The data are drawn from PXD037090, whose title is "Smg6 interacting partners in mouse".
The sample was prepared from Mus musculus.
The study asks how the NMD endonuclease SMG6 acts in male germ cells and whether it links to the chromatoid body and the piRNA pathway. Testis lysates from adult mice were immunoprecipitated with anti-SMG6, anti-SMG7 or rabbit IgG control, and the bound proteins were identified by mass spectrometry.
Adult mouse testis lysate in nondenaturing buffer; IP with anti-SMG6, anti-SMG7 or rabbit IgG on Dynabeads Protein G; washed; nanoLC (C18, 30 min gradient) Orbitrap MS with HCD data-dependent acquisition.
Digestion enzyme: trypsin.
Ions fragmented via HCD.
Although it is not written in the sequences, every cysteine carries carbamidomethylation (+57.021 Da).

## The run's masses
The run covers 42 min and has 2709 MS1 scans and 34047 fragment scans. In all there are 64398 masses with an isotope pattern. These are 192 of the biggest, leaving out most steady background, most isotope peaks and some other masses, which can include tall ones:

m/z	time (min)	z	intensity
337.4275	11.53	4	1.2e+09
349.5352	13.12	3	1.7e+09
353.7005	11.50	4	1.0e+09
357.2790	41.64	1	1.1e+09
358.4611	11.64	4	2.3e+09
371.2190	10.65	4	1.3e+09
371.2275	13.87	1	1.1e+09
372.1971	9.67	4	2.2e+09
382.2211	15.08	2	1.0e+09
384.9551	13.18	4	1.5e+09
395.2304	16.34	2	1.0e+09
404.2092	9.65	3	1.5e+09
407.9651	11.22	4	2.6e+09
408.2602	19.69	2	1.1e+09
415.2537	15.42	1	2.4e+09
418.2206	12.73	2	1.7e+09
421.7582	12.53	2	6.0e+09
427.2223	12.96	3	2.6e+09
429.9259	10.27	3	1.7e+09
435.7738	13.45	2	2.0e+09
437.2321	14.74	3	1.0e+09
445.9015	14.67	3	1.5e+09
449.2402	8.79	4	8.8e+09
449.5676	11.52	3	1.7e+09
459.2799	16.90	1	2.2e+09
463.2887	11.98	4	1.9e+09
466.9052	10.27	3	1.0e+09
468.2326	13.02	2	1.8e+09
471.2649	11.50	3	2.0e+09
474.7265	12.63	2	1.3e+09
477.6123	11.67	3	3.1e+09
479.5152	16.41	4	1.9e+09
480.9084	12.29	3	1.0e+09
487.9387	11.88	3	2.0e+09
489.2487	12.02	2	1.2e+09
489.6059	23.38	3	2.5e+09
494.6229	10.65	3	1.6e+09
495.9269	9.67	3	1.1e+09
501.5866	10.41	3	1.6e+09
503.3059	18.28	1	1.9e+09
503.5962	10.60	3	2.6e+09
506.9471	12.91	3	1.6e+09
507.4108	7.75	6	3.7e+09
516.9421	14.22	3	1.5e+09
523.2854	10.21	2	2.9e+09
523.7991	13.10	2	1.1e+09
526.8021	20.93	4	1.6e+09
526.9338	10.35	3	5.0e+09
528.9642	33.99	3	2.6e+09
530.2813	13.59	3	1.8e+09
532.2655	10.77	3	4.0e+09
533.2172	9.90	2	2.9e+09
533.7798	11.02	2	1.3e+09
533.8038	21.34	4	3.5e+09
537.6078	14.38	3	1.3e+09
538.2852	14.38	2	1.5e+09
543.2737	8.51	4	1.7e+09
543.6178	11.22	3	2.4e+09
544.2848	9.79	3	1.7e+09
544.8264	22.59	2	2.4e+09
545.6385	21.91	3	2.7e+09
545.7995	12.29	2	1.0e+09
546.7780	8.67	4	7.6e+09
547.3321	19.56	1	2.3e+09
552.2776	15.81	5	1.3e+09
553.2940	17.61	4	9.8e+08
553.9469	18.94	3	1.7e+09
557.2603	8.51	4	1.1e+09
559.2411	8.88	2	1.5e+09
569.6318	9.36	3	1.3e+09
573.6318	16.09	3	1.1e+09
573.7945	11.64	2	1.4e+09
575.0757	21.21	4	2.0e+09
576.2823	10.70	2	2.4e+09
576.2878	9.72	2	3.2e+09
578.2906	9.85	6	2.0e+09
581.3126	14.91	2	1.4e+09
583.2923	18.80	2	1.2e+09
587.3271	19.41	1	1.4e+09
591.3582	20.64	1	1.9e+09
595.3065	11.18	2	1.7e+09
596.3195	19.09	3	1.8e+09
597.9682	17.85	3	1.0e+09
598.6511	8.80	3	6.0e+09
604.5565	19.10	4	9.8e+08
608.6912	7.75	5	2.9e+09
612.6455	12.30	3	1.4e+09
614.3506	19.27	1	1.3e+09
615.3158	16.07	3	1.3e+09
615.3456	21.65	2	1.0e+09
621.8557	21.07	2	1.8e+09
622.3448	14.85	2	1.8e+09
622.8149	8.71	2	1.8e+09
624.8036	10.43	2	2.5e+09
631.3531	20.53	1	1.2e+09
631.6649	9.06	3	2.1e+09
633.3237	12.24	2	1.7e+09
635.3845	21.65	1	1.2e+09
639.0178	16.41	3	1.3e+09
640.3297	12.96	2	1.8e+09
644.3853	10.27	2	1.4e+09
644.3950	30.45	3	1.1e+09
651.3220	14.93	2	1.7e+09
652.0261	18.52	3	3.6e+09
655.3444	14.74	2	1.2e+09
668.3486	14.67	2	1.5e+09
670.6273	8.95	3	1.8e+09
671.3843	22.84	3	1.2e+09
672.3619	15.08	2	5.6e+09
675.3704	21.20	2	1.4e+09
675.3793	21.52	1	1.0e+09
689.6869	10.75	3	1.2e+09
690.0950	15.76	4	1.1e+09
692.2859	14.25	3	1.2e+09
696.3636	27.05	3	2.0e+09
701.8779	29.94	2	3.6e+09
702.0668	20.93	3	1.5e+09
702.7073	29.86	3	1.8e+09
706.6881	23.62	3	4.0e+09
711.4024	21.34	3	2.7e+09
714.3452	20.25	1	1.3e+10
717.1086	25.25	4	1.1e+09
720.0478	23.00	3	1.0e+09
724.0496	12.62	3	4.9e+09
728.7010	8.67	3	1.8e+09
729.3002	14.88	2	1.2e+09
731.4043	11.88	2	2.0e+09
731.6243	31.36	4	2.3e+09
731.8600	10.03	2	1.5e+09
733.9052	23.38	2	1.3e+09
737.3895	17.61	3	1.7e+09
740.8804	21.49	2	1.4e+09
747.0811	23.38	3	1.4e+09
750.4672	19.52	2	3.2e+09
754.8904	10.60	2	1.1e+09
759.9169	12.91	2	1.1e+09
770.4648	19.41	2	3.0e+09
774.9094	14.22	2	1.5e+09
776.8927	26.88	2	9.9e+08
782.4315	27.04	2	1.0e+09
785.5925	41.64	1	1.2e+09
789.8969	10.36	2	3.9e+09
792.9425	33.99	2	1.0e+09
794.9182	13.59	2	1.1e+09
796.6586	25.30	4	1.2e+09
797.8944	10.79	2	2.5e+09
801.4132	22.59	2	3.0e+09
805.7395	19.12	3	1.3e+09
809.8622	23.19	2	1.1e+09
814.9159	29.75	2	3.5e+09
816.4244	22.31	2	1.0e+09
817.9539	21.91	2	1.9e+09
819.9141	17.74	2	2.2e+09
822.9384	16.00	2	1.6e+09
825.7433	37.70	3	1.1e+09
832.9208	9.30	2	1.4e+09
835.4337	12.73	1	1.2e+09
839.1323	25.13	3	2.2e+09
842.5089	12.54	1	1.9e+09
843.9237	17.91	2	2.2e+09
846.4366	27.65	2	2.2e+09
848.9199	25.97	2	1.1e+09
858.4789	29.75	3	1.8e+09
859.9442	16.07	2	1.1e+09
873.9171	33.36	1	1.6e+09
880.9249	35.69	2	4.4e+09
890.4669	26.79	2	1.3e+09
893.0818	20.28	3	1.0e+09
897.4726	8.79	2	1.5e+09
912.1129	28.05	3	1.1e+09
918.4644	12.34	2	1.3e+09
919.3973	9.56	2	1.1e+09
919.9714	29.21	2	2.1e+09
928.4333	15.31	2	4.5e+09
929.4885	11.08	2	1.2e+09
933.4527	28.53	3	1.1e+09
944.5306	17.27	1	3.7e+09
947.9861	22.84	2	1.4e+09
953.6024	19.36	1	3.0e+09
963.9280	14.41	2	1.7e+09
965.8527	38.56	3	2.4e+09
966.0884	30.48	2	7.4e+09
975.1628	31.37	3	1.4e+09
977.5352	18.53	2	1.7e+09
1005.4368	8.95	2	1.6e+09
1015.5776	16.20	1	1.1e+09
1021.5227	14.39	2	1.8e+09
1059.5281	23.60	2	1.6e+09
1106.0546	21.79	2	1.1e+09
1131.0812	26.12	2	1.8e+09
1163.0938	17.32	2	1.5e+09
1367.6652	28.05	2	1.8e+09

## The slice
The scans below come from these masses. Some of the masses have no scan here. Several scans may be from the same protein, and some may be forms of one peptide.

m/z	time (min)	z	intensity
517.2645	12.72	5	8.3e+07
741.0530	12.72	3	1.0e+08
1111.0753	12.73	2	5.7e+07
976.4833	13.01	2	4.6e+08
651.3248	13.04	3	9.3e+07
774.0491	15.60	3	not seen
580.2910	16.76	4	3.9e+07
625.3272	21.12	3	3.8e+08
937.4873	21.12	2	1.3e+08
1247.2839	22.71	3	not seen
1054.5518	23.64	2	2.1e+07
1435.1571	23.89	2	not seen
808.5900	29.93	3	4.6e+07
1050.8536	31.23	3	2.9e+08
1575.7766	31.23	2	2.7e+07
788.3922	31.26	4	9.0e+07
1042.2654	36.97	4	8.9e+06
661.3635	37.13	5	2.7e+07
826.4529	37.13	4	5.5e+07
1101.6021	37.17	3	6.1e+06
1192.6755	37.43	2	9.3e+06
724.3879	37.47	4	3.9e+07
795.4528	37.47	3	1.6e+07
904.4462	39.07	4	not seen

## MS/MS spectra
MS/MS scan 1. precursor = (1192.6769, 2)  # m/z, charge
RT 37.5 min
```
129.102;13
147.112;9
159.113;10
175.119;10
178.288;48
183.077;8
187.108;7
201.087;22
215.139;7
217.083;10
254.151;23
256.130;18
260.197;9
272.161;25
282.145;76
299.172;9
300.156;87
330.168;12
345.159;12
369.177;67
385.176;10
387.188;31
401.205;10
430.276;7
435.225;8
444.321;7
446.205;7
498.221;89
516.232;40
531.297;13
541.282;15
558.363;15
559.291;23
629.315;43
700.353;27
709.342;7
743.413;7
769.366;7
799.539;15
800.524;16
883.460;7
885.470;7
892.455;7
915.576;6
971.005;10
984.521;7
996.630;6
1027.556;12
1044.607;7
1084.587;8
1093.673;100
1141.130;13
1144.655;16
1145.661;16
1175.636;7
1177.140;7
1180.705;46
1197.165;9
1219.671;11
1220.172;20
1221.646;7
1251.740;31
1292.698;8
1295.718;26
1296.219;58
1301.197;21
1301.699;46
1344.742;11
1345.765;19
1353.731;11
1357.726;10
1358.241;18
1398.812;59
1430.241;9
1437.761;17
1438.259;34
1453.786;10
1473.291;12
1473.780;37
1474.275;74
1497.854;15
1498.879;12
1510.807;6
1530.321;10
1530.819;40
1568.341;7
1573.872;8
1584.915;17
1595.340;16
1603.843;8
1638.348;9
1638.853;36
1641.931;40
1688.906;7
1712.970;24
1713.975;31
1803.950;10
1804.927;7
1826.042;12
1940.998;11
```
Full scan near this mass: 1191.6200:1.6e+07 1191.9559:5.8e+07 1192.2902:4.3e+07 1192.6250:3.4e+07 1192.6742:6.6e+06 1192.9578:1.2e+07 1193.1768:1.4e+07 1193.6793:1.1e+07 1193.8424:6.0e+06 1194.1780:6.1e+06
What each peak is: 175.119 y(1) +R, 430.276 y(4) +AAI, 1093.673 y(11), 1180.705 y(12) +S, 1251.740 y(13) +A, 1398.812 y(14) +F, 1584.915 y(16) +SV, 1641.931 y(17) +G, 1712.970 y(18) +A, 1826.042 y(19) +I, 559.291 b(6), 743.413 b(8) +IA, 541.282 b(6)-H2O, 531.297 a(6), 254.151 PVG internal, 256.130 ASP internal, 272.161 LTG internal, 282.145 SPP internal, 1713.975 y(18) isotope
Ranked matches:
  GMLTGVIAGSVFASPPVGSILAAIR | 0.98

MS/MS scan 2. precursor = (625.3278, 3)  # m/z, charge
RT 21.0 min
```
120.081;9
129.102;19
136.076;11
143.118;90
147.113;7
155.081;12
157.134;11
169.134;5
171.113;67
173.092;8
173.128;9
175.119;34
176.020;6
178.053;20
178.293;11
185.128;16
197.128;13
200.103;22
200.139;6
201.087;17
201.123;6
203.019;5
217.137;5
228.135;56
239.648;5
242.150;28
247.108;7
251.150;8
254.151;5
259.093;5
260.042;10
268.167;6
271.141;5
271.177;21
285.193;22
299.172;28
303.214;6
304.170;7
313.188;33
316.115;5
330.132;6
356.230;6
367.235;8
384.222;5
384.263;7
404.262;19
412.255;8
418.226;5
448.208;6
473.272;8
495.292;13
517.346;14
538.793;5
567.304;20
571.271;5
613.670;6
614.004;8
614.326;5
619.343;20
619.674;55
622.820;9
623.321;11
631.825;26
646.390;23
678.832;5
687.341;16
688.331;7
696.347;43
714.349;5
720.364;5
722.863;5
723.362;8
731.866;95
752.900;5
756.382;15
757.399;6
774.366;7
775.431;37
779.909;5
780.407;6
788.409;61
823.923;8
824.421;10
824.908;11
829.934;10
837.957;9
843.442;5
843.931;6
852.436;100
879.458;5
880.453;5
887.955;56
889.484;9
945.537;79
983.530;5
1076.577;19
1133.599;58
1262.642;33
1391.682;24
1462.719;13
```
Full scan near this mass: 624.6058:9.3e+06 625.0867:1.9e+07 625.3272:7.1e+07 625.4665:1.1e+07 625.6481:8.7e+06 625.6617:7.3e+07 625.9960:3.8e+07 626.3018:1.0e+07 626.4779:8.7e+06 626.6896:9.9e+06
What each peak is: 175.119 y(1) +R, 303.214 y(2) +K, 404.262 y(3) +T, 517.346 y(4) +I, 646.390 y(5) +E, 775.431 y(6) +E, 945.537 y(8) +GL, 473.272 y(8)++, 1076.577 y(9) +M, 538.793 y(9)++, 1133.599 y(10) +G, 567.304 y(10)++, 1262.642 y(11) +E, 631.825 y(11)++, 1391.682 y(12) +E, 696.347 y(12)++, 1462.719 y(13) +A, 731.866 y(13)++, 788.409 y(14)++ +L, 823.923 y(15)++ +A, 852.436 y(16)++ +G, 887.955 y(17)++ +A, 171.113 b(2) +VA, 228.135 b(3) +G, 299.172 b(4) +A, 412.255 b(5) +L, 622.820 y(11)-H2O++, 687.341 y(12)-H2O++, 722.863 y(13)-H2O++, 723.362 b(8)-H2O, 143.118 a(2), 200.139 a(3), 271.177 a(4), 384.263 a(5), 157.134 AL-CO internal, 173.092 AE-CO internal, 185.128 AL internal, 200.103 AGA internal, 201.087 AE internal, 242.150 GAL internal, 259.093 EE internal, 313.188 AGAL internal, 316.115 EEG internal, 330.132 AEE internal, 623.321 y(11)-H2O++ isotope, 824.421 y(15)++ isotope
Ranked matches:
  VAGALAEEGMGLEEITKR | 0.99

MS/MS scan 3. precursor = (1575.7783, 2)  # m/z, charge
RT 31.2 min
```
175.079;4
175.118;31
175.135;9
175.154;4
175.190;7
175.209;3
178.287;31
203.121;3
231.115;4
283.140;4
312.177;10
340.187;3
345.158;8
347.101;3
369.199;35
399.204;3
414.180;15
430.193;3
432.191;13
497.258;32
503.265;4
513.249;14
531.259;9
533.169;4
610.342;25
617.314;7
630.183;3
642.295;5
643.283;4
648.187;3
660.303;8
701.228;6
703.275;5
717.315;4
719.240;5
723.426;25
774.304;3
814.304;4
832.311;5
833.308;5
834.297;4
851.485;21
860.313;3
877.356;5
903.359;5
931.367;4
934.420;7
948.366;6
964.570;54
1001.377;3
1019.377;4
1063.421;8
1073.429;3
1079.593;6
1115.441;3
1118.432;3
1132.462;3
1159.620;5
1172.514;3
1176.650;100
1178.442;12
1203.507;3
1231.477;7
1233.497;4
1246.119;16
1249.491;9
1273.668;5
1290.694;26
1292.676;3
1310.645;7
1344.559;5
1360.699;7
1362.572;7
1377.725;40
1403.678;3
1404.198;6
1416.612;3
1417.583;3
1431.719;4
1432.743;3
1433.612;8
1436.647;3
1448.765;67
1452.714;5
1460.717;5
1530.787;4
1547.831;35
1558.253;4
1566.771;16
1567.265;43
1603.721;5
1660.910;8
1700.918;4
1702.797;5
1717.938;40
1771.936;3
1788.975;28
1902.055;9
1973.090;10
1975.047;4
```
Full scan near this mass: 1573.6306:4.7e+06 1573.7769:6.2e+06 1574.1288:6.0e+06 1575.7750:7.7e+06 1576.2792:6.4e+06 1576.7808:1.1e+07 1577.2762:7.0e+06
What each peak is: 175.118 y(1) +R, 312.177 y(2) +H, 369.199 y(3) +G, 497.258 y(4) +Q, 610.342 y(5) +L, 723.426 y(6) +L, 851.485 y(7) +Q, 964.570 y(8) +L, 1079.593 y(9) +D, 1176.650 y(10) +P, 1290.694 y(11) +N, 1377.725 y(12) +S, 1448.765 y(13) +A, 1547.831 y(14) +V, 1660.910 y(15) +L, 1717.938 y(16) +G, 1788.975 y(17) +A, 1902.055 y(18) +L, 1973.090 y(19) +A, 1246.119 y(24)++, 1310.645 y(25)++ +E, 1460.717 y(28)++ +NSV, 231.115 b(2) +MV, 345.158 b(3) +N, 432.191 b(4) +S, 531.259 b(5) +V, 660.303 b(6) +E, 877.356 b(8) +GC, 1063.421 b(10) +AD, 1178.442 b(11) +D, 1249.491 b(12) +A, 1362.572 b(13) +L, 1433.612 b(14) +A, 1603.721 b(16) +GL, 1159.620 y(10)-NH3, 1273.668 y(11)-NH3, 1360.699 y(12)-NH3, 1700.918 y(16)-NH3, 1771.936 y(17)-NH3, 414.180 b(4)-H2O, 513.249 b(5)-H2O, 642.295 b(6)-H2O, 643.283 b(6)-NH3, 931.367 b(9)-NH3, 1231.477 b(12)-H2O, 1344.559 b(13)-H2O, 203.121 a(2), 503.265 a(5), 1566.771 precursor-H2O++, 1567.265 precursor-NH3++, 347.101 EGC internal, 430.193 NSVE internal
Ranked matches:
  MVNSVEGCADDALAGLVASNPDLQLLQGHR | 0.90

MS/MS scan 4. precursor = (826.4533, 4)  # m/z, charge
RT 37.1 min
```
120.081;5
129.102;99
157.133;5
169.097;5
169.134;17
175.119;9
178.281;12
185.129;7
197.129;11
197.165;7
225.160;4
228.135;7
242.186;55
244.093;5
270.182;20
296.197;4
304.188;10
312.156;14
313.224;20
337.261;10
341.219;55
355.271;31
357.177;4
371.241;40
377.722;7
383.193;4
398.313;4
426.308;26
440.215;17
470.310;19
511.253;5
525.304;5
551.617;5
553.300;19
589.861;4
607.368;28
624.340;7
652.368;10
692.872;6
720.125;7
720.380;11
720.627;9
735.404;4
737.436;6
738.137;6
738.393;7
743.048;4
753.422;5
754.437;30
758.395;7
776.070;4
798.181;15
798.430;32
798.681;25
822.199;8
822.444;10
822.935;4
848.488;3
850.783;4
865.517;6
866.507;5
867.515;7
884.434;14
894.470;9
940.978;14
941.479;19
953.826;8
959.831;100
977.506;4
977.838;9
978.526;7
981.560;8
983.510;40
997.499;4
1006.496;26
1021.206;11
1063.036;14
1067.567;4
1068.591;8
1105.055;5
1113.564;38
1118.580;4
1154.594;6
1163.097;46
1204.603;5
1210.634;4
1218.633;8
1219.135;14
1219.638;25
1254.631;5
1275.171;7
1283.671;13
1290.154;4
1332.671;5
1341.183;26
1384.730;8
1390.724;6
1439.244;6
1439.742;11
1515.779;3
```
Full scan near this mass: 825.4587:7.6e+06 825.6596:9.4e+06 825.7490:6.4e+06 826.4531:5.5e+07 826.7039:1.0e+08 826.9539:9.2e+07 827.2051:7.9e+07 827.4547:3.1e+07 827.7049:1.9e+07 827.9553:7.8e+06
What each peak is: 175.119 y(1) +R, 371.241 y(3) +PV, 470.310 y(4) +V, 607.368 y(5) +H, 304.188 y(5)++, 754.437 y(6) +F, 377.722 y(6)++, 867.515 y(7) +I, 981.560 y(8) +N, 1068.591 y(9) +S, 1384.730 y(12) +TNT, 692.872 y(12)++, 1515.779 y(13) +M, 758.395 y(13)++, 551.617 y(14)+++ +H, 884.434 y(15)++ +D, 940.978 y(16)++ +L, 1006.496 y(17)++ +M, 1063.036 y(18)++ +L, 1113.564 y(19)++ +T, 1163.097 y(20)++ +V, 1219.638 y(21)++ +I, 1341.183 y(23)++ +DQ, 1390.724 y(24)++ +V, 1439.244 y(25)++ +P, 959.831 y(25)+++, 983.510 y(26)+++ +A, 1021.206 y(27)+++ +I, 798.181 y(28)++++ +K, 242.186 b(2) +IK, 355.271 b(3) +I, 426.308 b(4) +A, 865.517 b(8), 589.861 b(11)++ +IVT, 1067.567 b(19)++, 1218.633 b(22)++ +TSN, 1275.171 b(23)++ +I, 997.499 y(17)-H2O++, 1105.055 y(19)-NH3++, 1154.594 y(20)-NH3++, 1210.634 y(21)-H2O++, 1332.671 y(23)-NH3++, 225.160 b(2)-NH3, 337.261 b(3)-H2O, 169.134 b(3)-H2O++, 848.488 b(8)-NH3, 398.313 a(4), 822.199 precursor-NH3++++, 157.133 IA-CO internal, 169.097 AP internal, 185.129 IA internal, 197.129 PV internal, 228.135 NI internal, 244.093 DQ internal, 296.197 VPV internal, 312.156 PVD internal, 313.224 KIA internal, 341.219 QIV internal, 357.177 DQI internal, 383.193 APVD internal, 440.215 PVDQ internal, 553.300 PVDQI internal, 652.368 PVDQIV internal, 120.081 F immonium, 798.430 y(28)++++ isotope, 798.681 y(28)++++ 2nd isotope, 822.444 precursor-NH3++++ isotope, 941.479 y(16)++ isotope, 1219.135 b(22)++ isotope, 1439.742 y(25)++ isotope
Ranked matches:
  IKIAPVDQIVTLMLDHMTNTSNIFHVPVR | 0.90

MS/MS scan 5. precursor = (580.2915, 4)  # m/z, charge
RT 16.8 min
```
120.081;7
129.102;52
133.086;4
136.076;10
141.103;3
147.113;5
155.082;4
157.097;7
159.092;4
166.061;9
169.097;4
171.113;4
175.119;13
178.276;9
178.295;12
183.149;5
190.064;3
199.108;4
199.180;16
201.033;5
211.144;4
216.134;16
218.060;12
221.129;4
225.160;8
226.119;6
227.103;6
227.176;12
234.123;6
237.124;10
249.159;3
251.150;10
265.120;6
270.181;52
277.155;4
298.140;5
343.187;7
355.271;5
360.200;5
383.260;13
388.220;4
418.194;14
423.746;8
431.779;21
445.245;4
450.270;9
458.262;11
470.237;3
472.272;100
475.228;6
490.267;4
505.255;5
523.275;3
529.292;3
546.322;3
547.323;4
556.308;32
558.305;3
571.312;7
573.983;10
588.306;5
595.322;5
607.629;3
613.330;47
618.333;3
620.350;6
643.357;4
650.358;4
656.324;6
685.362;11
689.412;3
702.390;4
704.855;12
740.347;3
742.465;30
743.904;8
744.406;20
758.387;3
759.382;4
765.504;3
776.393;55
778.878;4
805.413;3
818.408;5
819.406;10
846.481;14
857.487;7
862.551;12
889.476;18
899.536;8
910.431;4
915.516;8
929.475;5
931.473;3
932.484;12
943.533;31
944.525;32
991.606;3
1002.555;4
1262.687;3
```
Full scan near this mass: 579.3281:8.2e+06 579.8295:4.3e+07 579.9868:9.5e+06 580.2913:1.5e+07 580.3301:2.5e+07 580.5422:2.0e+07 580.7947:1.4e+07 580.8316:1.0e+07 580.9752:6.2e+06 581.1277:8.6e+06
What each peak is: none made
Ranked matches: unassigned

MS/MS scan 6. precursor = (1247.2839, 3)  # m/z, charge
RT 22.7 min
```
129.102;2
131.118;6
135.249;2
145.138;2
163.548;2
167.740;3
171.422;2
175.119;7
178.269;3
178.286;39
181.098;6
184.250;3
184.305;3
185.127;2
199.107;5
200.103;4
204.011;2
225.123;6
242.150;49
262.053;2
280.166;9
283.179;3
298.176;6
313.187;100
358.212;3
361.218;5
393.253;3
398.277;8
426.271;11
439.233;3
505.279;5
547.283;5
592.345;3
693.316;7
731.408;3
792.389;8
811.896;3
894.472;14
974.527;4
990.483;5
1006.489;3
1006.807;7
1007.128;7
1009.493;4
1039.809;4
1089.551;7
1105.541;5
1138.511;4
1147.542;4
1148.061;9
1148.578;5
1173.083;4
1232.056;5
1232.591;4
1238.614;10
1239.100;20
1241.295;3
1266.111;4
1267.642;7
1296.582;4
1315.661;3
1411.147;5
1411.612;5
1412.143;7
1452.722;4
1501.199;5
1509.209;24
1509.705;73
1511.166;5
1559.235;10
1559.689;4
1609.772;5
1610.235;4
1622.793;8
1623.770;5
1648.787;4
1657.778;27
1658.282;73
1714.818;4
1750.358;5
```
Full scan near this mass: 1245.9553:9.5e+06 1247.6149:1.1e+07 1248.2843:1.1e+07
What each peak is: 175.119 y(1) +R, 361.218 y(3) +SV, 547.283 y(5) +GE, 731.408 y(7) +AL, 894.472 y(8) +Y, 1009.493 y(9) +D, 1622.793 y(14), 811.896 y(14)++, 1411.147 y(25)++, 1509.209 y(27)++ +PV, 1657.778 y(30)++ +PTV, 242.150 b(2) +IQ, 313.187 b(3) +A, 426.271 b(4) +L, 1648.787 y(30)-H2O++, 225.123 b(2)-NH3, 1148.578 b(22)-H2O++, 398.277 a(4), 1241.295 precursor-H2O+++, 280.166 PTV-H2O internal, 298.176 PTV internal, 693.316 PVTEEH internal, 1509.705 y(27)++ isotope, 1658.282 y(30)++ isotope
Ranked matches:
  IQALPTVPVTEEHVGSGLECPVCKEDYALGESVR | 0.90

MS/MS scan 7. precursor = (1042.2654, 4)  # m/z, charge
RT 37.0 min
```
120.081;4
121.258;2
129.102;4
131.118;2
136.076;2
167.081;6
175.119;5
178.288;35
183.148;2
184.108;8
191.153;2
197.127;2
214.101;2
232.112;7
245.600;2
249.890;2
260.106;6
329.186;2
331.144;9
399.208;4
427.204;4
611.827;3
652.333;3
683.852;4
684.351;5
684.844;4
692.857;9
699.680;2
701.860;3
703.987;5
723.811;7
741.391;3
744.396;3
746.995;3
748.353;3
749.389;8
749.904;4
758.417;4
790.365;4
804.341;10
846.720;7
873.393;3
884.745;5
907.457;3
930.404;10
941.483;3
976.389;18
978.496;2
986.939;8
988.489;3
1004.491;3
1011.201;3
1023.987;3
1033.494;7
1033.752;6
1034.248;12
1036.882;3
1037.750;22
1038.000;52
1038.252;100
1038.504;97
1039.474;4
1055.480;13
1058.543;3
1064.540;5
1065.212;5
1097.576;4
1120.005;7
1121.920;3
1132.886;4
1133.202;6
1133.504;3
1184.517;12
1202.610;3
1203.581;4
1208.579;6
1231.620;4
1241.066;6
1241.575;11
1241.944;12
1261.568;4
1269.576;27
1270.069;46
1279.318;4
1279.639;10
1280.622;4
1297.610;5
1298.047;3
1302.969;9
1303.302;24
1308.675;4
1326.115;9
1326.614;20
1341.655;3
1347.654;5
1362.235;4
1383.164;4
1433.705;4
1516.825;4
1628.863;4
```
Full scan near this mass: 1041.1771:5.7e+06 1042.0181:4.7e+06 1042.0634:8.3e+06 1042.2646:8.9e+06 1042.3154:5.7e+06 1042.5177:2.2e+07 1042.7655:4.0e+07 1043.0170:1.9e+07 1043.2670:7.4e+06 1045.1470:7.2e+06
What each peak is: 175.119 y(1) +R, 399.208 y(3) +HS, 804.341 y(7), 976.389 y(9) +GD, 723.811 y(14)++, 873.393 y(17)++ +ALD, 930.404 y(18)++ +N, 986.939 y(19)++ +L, 1055.480 y(20)++ +H, 703.987 y(20)+++, 1120.005 y(21)++ +E, 746.995 y(21)+++, 1184.517 y(22)++ +E, 1241.066 y(23)++ +L, 1269.576 y(24)++ +G, 846.720 y(24)+++, 1326.115 y(25)++ +I, 1208.579 y(33)+++, 1279.318 y(35)+++ +LV, 1302.969 y(36)+++ +A, 260.106 b(2) +QM, 331.144 b(3) +A, 701.860 b(12)++, 758.417 b(13)++ +L, 1628.863 b(14) +I, 1097.576 b(19)++, 907.457 b(24)+++, 427.204 b(4)-NH3, 692.857 b(12)-H2O++, 749.389 b(13)-H2O++, 749.904 b(13)-NH3++, 1202.610 b(21)-NH3++, 232.112 a(2), 1037.750 precursor-H2O++++, 1038.000 precursor-NH3++++, 1038.252 precursor-NH3++++ isotope, 1038.504 precursor-NH3++++ 2nd isotope, 1241.575 y(23)++ isotope, 1270.069 y(24)++ isotope, 1303.302 y(36)+++ isotope, 1326.614 y(25)++ isotope
Ranked matches:
  QMALVLDRICTTLIGLEEHLNALDRAAGDGDCGSTHSR | 0.90

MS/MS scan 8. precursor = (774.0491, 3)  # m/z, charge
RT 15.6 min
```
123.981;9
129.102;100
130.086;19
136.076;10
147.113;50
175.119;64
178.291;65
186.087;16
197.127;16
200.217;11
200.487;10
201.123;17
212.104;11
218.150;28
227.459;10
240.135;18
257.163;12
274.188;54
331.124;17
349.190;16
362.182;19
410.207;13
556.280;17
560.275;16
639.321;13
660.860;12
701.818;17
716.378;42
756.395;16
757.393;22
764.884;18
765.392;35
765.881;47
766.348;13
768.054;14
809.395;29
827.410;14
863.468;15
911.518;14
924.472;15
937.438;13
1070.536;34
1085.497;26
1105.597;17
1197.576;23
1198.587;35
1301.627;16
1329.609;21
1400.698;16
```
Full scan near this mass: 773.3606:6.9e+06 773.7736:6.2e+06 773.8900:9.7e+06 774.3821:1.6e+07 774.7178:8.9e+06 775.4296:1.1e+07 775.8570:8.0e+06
What each peak is: none made
Ranked matches: not identified

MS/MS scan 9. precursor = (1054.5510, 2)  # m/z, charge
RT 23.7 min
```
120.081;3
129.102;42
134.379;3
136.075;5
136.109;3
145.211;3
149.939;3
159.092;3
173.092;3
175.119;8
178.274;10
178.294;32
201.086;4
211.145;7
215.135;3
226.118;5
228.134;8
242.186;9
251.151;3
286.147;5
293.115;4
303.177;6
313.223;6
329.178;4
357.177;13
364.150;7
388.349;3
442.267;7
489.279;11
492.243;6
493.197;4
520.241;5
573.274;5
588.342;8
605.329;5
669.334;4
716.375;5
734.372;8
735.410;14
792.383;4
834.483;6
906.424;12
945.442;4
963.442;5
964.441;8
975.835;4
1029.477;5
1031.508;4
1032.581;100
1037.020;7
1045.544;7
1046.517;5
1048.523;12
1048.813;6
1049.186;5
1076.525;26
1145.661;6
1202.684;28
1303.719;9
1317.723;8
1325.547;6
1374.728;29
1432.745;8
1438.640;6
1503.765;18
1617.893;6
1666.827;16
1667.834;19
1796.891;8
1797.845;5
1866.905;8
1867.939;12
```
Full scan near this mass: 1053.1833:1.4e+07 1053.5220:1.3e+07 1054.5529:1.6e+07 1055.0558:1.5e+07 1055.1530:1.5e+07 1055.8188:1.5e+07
What each peak is: 175.119 y(1) +R, 303.177 y(3) +AG, 489.279 y(5) +SV, 588.342 y(6) +V, 735.410 y(7) +F, 834.483 y(8) +V, 1032.581 y(10) +PT, 1145.661 y(11) +I, 1202.684 y(12) +G, 1317.723 y(13) +D, 1374.728 y(14) +G, 1503.765 y(15) +E, 1666.827 y(16) +Y, 1866.905 y(18) +AE, 242.186 b(2) +IK, 313.223 b(3) +A, 442.267 b(4) +E, 605.329 b(5) +Y, 734.372 b(6) +E, 906.424 b(8) +GD, 963.442 b(9) +G, 1076.525 b(10) +I, 286.147 y(3)-NH3, 716.375 b(6)-H2O, 945.442 b(9)-H2O, 1048.523 a(10), 1045.544 precursor-H2O++, 173.092 AE-CO internal, 201.086 AE internal, 211.145 IP internal, 228.134 VAG internal, 293.115 EY internal, 364.150 AEY internal, 492.243 KAEY internal, 120.081 F immonium, 136.075 Y immonium, 1667.834 y(16) isotope
Ranked matches:
  IKAEYEGDGIPTVFVSVAGR | 0.99

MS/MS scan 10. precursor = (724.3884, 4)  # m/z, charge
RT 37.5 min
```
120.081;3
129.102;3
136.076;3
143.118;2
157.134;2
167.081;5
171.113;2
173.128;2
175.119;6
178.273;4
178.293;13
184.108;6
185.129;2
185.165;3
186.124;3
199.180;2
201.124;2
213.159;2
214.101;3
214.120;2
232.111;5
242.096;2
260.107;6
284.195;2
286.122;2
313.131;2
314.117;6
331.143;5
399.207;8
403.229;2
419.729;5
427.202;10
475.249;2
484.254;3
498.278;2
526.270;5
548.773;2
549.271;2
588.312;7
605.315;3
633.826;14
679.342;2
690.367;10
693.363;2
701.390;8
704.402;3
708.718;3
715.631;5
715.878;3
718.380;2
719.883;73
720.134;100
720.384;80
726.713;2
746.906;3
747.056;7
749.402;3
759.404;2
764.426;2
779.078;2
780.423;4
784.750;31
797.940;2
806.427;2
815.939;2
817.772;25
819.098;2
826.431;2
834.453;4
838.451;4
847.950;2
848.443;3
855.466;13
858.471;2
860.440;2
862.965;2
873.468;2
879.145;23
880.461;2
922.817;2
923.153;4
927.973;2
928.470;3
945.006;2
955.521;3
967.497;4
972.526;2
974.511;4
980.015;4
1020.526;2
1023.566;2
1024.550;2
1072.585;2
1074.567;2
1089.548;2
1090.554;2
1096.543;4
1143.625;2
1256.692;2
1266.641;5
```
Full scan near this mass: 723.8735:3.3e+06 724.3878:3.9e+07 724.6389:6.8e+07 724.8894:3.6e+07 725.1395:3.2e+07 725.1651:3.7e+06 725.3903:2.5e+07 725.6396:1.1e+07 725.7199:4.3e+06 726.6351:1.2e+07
Against scan 7, the neutral mass is about 1271.51 Da lighter. The peaks in common include scan 7's b(2), b(3) and y(1). Shifted by that mass, divided by the ion's charge: scan 7's y(20)++ to 419.729 (y(7)++ here), y(21)++ to 484.254 (y(8)++ here), y(22)++ to 548.773 (y(9)++ here), y(23)++ to 605.315 (y(10)++ here), y(24)++ to 633.826 (y(11)++ here).
What each peak is: 175.119 y(1) +R, 403.229 y(3) +LD, 588.312 y(5) +NA, 701.390 y(6) +L, 838.451 y(7) +H, 419.729 y(7)++, 967.497 y(8) +E, 484.254 y(8)++, 1096.543 y(9) +E, 548.773 y(9)++, 605.315 y(10)++ +L, 1266.641 y(11) +G, 633.826 y(11)++, 690.367 y(12)++ +I, 746.906 y(13)++ +L, 498.278 y(13)+++, 847.950 y(15)++ +TT, 927.973 y(16)++ +C, 708.718 y(18)+++ +RI, 747.056 y(19)+++ +D, 784.750 y(20)+++ +L, 817.772 y(21)+++ +V, 855.466 y(22)+++ +L, 879.145 y(23)+++ +A, 922.817 y(24)+++ +M, 260.107 b(2) +QM, 331.143 b(3) +A, 475.249 y(8)-H2O++, 242.096 b(2)-H2O, 313.131 b(3)-H2O, 314.117 b(3)-NH3, 427.202 b(4)-NH3, 526.270 b(5)-NH3, 1023.566 b(9)-NH3, 749.402 b(13)-H2O++, 806.427 b(14)-NH3++, 834.453 b(15)-H2O++, 955.521 b(17)-H2O++, 1020.526 b(18)-NH3++, 232.111 a(2), 719.883 precursor-H2O++++, 720.134 precursor-NH3++++, 143.118 IG-CO internal, 157.134 AL-CO internal, 171.113 IG internal, 185.129 AL internal, 185.165 LV-CO internal, 213.159 LV internal, 284.195 ALV internal, 549.271 y(9)++ isotope, 720.384 precursor-NH3++++ isotope, 923.153 y(24)+++ isotope, 928.470 y(16)++ isotope
Ranked matches:
  QMALVLDRICTTLIGLEEHLNALDR | 0.99

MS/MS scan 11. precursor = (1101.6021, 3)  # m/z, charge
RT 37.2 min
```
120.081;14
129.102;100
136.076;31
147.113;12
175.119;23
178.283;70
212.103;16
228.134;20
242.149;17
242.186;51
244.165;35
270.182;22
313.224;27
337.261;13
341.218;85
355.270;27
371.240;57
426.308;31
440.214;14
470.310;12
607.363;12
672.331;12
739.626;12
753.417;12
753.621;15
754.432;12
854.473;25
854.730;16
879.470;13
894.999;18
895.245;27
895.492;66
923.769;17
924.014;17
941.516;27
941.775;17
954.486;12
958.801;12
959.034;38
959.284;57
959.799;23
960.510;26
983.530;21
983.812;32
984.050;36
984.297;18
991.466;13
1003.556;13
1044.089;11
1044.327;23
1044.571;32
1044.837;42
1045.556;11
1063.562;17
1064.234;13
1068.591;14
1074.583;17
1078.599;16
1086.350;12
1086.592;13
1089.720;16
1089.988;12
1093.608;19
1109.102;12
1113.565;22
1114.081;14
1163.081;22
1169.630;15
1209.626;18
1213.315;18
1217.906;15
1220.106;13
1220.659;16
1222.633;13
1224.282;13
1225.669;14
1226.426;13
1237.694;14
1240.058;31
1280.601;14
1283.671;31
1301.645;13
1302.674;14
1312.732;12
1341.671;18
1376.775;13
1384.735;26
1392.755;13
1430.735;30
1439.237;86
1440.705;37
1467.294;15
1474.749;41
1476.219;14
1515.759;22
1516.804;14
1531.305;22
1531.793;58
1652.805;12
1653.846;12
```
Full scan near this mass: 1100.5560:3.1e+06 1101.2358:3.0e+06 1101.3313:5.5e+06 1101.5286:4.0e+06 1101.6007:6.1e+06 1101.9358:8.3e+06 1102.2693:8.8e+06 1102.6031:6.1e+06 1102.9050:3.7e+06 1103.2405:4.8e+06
Same neutral mass as scan 4, at another charge and at about the same time. Recurring here: scan 4's y(5), y(6), y(9), y(12), y(13), y(19)++, y(20)++ and y(25)++.
What each peak is: 175.119 y(1) +R, 371.240 y(3) +PV, 470.310 y(4) +V, 607.363 y(5) +H, 754.432 y(6) +F, 1068.591 y(9) +SNI, 1169.630 y(10) +T, 1283.671 y(11) +N, 1384.735 y(12) +T, 1515.759 y(13) +M, 1652.805 y(14) +H, 1113.565 y(19)++, 1163.081 y(20)++ +V, 1439.237 y(25)++, 1474.749 y(26)++ +A, 1531.305 y(27)++ +I, 242.186 b(2) +IK, 355.270 b(3) +I, 426.308 b(4) +A, 1430.735 y(25)-NH3++, 337.261 b(3)-H2O, 1109.102 b(20)-H2O++, 1209.626 b(22)-H2O++, 313.224 KIA internal, 341.218 QIV internal, 440.214 PVDQ internal, 120.081 F immonium
Ranked matches:
  IKIAPVDQIVTLMLDHMTNTSNIFHVPVR | 0.90

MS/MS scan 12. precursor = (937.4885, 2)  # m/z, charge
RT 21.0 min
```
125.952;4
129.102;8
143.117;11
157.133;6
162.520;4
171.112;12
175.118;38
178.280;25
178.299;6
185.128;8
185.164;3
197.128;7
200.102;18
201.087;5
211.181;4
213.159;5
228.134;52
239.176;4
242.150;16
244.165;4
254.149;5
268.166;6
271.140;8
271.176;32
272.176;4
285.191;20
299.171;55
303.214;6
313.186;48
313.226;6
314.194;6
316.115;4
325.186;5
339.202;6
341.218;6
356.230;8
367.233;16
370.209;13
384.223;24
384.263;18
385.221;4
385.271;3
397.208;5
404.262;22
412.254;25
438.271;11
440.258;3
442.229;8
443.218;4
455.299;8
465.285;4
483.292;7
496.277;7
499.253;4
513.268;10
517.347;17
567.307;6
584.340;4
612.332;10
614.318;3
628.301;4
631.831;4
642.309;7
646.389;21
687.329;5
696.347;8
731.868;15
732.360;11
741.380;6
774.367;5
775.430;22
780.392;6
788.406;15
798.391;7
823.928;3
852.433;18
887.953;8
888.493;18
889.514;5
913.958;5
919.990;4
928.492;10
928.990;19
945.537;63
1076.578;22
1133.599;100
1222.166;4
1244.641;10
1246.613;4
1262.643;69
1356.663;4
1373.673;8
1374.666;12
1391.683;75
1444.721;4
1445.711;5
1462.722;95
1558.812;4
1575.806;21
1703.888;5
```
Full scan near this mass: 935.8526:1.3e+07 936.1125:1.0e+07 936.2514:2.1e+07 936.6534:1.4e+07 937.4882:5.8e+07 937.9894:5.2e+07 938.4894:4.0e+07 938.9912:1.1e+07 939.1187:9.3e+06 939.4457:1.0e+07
Same neutral mass as scan 2, at another charge and at about the same time. Shared peaks include that scan's y(12), y(12)++, y(13), y(13)++, y(14)++, y(15)++, y(16)++ and y(17)++.
What each peak is: 175.118 y(1) +R, 303.214 y(2) +K, 404.262 y(3) +T, 517.347 y(4) +I, 646.389 y(5) +E, 775.430 y(6) +E, 945.537 y(8) +GL, 1076.578 y(9) +M, 1133.599 y(10) +G, 567.307 y(10)++, 1262.643 y(11) +E, 631.831 y(11)++, 1391.683 y(12) +E, 696.347 y(12)++, 1462.722 y(13) +A, 731.868 y(13)++, 1575.806 y(14) +L, 788.406 y(14)++, 823.928 y(15)++ +A, 1703.888 y(16) +G, 852.433 y(16)++, 887.953 y(17)++ +A, 171.112 b(2) +VA, 228.134 b(3) +G, 299.171 b(4) +A, 412.254 b(5) +L, 483.292 b(6) +A, 612.332 b(7) +E, 741.380 b(8) +E, 798.391 b(9) +G, 1244.641 y(11)-H2O, 1373.673 y(12)-H2O, 1374.666 y(12)-NH3, 1444.721 y(13)-H2O, 1445.711 y(13)-NH3, 465.285 b(6)-H2O, 780.392 b(9)-H2O, 143.117 a(2), 271.176 a(4), 384.263 a(5), 455.299 a(6), 584.340 a(7), 928.492 precursor-H2O++, 157.133 AL-CO internal, 185.128 AL internal, 200.102 AGA internal, 201.087 AE internal, 242.150 GAL internal, 313.186 AGAL internal, 316.115 EEG internal, 928.990 precursor-H2O++ isotope
Ranked matches:
  VAGALAEEGMGLEEITKR | 0.99

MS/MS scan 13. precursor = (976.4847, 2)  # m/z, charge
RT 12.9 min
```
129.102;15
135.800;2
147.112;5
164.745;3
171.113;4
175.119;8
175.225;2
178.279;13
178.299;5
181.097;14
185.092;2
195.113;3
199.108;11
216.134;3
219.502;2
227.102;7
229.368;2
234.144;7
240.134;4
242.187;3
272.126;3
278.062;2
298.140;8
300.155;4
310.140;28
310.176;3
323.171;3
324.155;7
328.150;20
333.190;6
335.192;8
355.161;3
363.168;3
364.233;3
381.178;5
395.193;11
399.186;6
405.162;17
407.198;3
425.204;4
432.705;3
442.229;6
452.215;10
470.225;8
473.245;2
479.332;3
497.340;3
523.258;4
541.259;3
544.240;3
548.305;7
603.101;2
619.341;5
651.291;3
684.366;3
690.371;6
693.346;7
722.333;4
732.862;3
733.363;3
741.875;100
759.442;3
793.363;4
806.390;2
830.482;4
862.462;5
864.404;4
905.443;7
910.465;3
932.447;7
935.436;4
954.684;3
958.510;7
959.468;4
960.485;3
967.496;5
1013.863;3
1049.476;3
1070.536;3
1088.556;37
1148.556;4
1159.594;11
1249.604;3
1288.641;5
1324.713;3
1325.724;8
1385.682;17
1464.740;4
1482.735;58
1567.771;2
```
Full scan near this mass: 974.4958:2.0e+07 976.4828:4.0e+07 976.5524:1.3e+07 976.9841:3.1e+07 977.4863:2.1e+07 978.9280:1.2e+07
What each peak is: 147.112 y(1) +K, 234.144 y(2) +S, 335.192 y(3) +T, 548.305 y(6) +GGV, 619.341 y(7) +A, 690.371 y(8) +A, 862.462 y(10) +AT, 1088.556 y(12) +PE, 1159.594 y(13) +A, 1288.641 y(14) +E, 1385.682 y(15) +P, 693.346 y(15)++, 1482.735 y(16) +P, 741.875 y(16)++, 806.390 y(17)++ +E, 905.443 y(19)++ +PT, 240.134 b(3) +AAP, 470.225 b(5) +TE, 793.363 b(8) +PPE, 864.404 b(9) +A, 129.102 y(1)-H2O, 216.134 y(2)-H2O, 1070.536 y(12)-H2O, 1464.740 y(16)-H2O, 732.862 y(16)-H2O++, 733.363 y(16)-NH3++, 932.447 y(20)-NH3++, 323.171 b(4)-H2O, 452.215 b(5)-H2O, 442.229 a(5), 171.113 PT-CO internal, 181.097 PT-H2O internal, 195.113 PP internal, 199.108 PT internal, 227.102 EP internal, 298.140 PEA internal, 310.140 PTE-H2O internal, 324.155 EPP internal, 328.150 PTE internal, 395.193 PPEA internal, 399.186 APTE internal, 425.204 PTEP internal, 541.259 PEATAA internal
Ranked matches:
  AAPTEPPEAPEATAAGGVTSK | 0.99

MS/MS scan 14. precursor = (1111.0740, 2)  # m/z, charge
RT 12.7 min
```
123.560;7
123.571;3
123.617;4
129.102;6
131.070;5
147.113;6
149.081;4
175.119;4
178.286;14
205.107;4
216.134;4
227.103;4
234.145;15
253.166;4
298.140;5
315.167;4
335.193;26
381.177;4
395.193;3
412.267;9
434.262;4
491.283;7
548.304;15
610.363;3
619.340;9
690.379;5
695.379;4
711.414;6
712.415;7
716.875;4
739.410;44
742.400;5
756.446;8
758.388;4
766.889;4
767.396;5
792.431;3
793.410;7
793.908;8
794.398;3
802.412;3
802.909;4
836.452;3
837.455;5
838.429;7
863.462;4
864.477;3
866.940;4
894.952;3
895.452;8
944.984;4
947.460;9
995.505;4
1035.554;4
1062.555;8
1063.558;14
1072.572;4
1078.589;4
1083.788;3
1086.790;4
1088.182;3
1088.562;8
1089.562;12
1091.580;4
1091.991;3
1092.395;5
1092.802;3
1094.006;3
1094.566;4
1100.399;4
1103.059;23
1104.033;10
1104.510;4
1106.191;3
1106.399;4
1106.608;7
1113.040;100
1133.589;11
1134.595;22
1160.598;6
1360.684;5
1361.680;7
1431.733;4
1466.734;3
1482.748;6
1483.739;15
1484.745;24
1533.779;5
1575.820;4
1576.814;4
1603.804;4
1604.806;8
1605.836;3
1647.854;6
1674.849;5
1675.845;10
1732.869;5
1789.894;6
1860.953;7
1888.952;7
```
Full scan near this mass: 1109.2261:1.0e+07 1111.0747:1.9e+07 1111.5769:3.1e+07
Compared with scan 13, this peptide measures about 269.18 Da heavier. The peaks in common include scan 13's y(1), y(2), y(3), y(6), y(7), y(8), y(12) and y(16). Moved by the same mass: that scan's b(5) to 739.410 (b(7) here), b(8) to 1062.555 (b(10) here), b(9) to 1133.589 (b(11) here).
What each peak is: 147.113 y(1) +K, 234.145 y(2) +S, 335.193 y(3) +T, 434.262 y(4) +V, 491.283 y(5) +G, 548.304 y(6) +G, 619.340 y(7) +A, 690.379 y(8) +A, 1088.562 y(12), 1482.748 y(16), 412.267 b(4), 610.363 b(6) +PT, 739.410 b(7) +E, 1062.555 b(10) +PPE, 1133.589 b(11) +A, 129.102 y(1)-H2O, 216.134 y(2)-H2O, 253.166 b(2)-NH3, 711.414 a(7), 298.140 PEA internal, 315.167 ATAA internal, 395.193 PPEA internal
Ranked matches:
  IRAAPTEPPEAPEATAAGGVTSK | 0.99

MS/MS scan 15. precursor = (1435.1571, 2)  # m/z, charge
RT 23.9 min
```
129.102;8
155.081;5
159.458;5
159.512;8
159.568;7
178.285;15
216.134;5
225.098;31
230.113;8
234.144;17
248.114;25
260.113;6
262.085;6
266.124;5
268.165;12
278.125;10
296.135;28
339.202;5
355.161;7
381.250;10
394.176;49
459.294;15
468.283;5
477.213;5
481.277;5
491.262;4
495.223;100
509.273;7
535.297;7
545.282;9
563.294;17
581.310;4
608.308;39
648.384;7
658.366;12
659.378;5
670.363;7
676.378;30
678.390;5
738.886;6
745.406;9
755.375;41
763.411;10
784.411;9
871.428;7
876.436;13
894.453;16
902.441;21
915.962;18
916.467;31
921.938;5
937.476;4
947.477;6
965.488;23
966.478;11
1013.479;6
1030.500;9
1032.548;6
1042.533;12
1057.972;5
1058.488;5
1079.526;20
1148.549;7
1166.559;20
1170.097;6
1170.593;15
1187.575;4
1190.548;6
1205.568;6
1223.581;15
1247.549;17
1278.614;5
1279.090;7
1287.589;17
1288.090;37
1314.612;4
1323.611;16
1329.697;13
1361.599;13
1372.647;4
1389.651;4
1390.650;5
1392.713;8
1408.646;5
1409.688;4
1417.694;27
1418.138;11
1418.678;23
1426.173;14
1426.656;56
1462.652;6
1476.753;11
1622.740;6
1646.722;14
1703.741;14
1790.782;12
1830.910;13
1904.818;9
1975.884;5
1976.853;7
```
What each peak is: 234.144 y(2) +SK, 394.176 y(3) +C, 495.223 y(4) +T, 608.308 y(5) +I, 755.375 y(6) +F, 902.441 y(7) +F, 1030.500 y(8) +Q, 1247.549 y(10) +GC, 1361.599 y(11) +N, 1462.652 y(12) +T, 1646.722 y(14) +PS, 1703.741 y(15) +G, 1790.782 y(16) +S, 1904.818 y(17) +N, 1975.884 y(18) +A, 1287.589 y(24)++, 225.098 b(2) +HS, 296.135 b(3) +A, 563.294 b(6) +PGL, 676.378 b(7) +L, 763.411 b(8) +S, 894.453 b(9) +M, 965.488 b(10) +A, 1079.526 b(11) +N, 1166.559 b(12) +S, 1223.581 b(13) +G, 1622.740 b(17), 1057.972 b(21)++, 129.102 y(1)-H2O, 216.134 y(2)-H2O, 477.213 y(4)-H2O, 1013.479 y(8)-NH3, 1279.090 y(24)-NH3++, 1314.612 y(25)-NH3++, 278.125 b(3)-H2O, 545.282 b(6)-H2O, 658.366 b(7)-H2O, 745.406 b(8)-H2O, 876.436 b(9)-H2O, 947.477 b(10)-H2O, 1148.549 b(12)-H2O, 1205.568 b(13)-H2O, 1389.651 b(15)-H2O, 1390.650 b(15)-NH3, 535.297 a(6), 648.384 a(7), 1426.656 precursor-NH3++, 155.081 PG internal, 262.085 TC internal, 268.165 PGL internal, 339.202 APGL internal, 381.250 PGLL internal, 468.283 PGLLS internal, 509.273 FFIT internal, 1288.090 y(24)++ isotope
Ranked matches:
  HSAPGLLSMANSGPSTNGCQFFITCSK | 0.99

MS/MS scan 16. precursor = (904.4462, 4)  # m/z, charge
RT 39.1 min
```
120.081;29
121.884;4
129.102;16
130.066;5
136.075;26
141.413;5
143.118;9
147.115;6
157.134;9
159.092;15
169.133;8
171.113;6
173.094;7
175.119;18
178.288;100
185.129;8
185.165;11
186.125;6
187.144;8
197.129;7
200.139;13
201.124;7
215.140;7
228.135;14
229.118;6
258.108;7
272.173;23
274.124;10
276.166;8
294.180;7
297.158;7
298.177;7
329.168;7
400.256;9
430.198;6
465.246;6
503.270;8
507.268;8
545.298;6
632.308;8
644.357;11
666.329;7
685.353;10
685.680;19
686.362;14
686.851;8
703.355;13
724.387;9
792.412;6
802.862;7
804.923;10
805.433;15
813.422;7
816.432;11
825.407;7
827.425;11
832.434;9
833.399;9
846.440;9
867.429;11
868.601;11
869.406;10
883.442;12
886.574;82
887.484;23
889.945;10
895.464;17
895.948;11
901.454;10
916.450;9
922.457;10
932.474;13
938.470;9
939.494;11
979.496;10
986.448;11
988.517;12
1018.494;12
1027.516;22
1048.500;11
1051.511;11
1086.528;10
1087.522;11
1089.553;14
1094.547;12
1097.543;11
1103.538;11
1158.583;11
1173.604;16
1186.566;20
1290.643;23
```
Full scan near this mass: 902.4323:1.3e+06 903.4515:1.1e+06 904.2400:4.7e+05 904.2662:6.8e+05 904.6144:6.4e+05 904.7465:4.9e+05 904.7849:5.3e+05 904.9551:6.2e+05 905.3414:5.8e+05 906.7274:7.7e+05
What each peak is: none made
Ranked matches: no confident match

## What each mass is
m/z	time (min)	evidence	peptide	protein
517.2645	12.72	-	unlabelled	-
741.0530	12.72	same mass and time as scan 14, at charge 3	IRAAPTEPPEAPEATAAGGVTSK	Tkfc
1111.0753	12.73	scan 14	IRAAPTEPPEAPEATAAGGVTSK	Tkfc
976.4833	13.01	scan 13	AAPTEPPEAPEATAAGGVTSK	Tkfc
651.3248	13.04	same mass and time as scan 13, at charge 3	AAPTEPPEAPEATAAGGVTSK	Tkfc
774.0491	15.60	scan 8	unlabelled	-
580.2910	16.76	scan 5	unlabelled	-
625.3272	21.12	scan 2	VAGALAEEGMGLEEITKR	Tkfc
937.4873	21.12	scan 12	VAGALAEEGMGLEEITKR	Tkfc
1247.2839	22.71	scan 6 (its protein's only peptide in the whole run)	IQALPTVPVTEEHVGSGLECPVCKEDYALGESVR	Rnf126 (rests on one peptide)
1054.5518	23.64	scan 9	IKAEYEGDGIPTVFVSVAGR	Paics
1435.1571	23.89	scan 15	HSAPGLLSMANSGPSTNGCQFFITCSK	Ppih
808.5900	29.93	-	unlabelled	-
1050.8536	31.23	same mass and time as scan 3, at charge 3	MVNSVEGCADDALAGLVASNPDLQLLQGHR	Tkfc
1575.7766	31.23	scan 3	MVNSVEGCADDALAGLVASNPDLQLLQGHR	Tkfc
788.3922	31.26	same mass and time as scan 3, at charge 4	MVNSVEGCADDALAGLVASNPDLQLLQGHR	Tkfc
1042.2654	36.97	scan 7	QMALVLDRICTTLIGLEEHLNALDRAAGDGDCGSTHSR	Tkfc
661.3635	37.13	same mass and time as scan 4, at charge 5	IKIAPVDQIVTLMLDHMTNTSNIFHVPVR	Tkfc
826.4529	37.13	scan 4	IKIAPVDQIVTLMLDHMTNTSNIFHVPVR	Tkfc
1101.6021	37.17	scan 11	IKIAPVDQIVTLMLDHMTNTSNIFHVPVR	Tkfc
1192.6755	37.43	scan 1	GMLTGVIAGSVFASPPVGSILAAIR	Tkfc
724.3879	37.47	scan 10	QMALVLDRICTTLIGLEEHLNALDR	Tkfc
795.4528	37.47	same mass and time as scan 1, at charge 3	GMLTGVIAGSVFASPPVGSILAAIR	Tkfc
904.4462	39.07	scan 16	unlabelled	-

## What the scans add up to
- Scans 1, 2, 3, 4, 7, 10, 11, 12, 13 and 14: 8 peptides of Triokinase/FMN cyclase (Tkfc, Q8VC30). These scans cover residues 6-35, 70-94, 163-180, 229-257 and 350-410 of its 578 residues.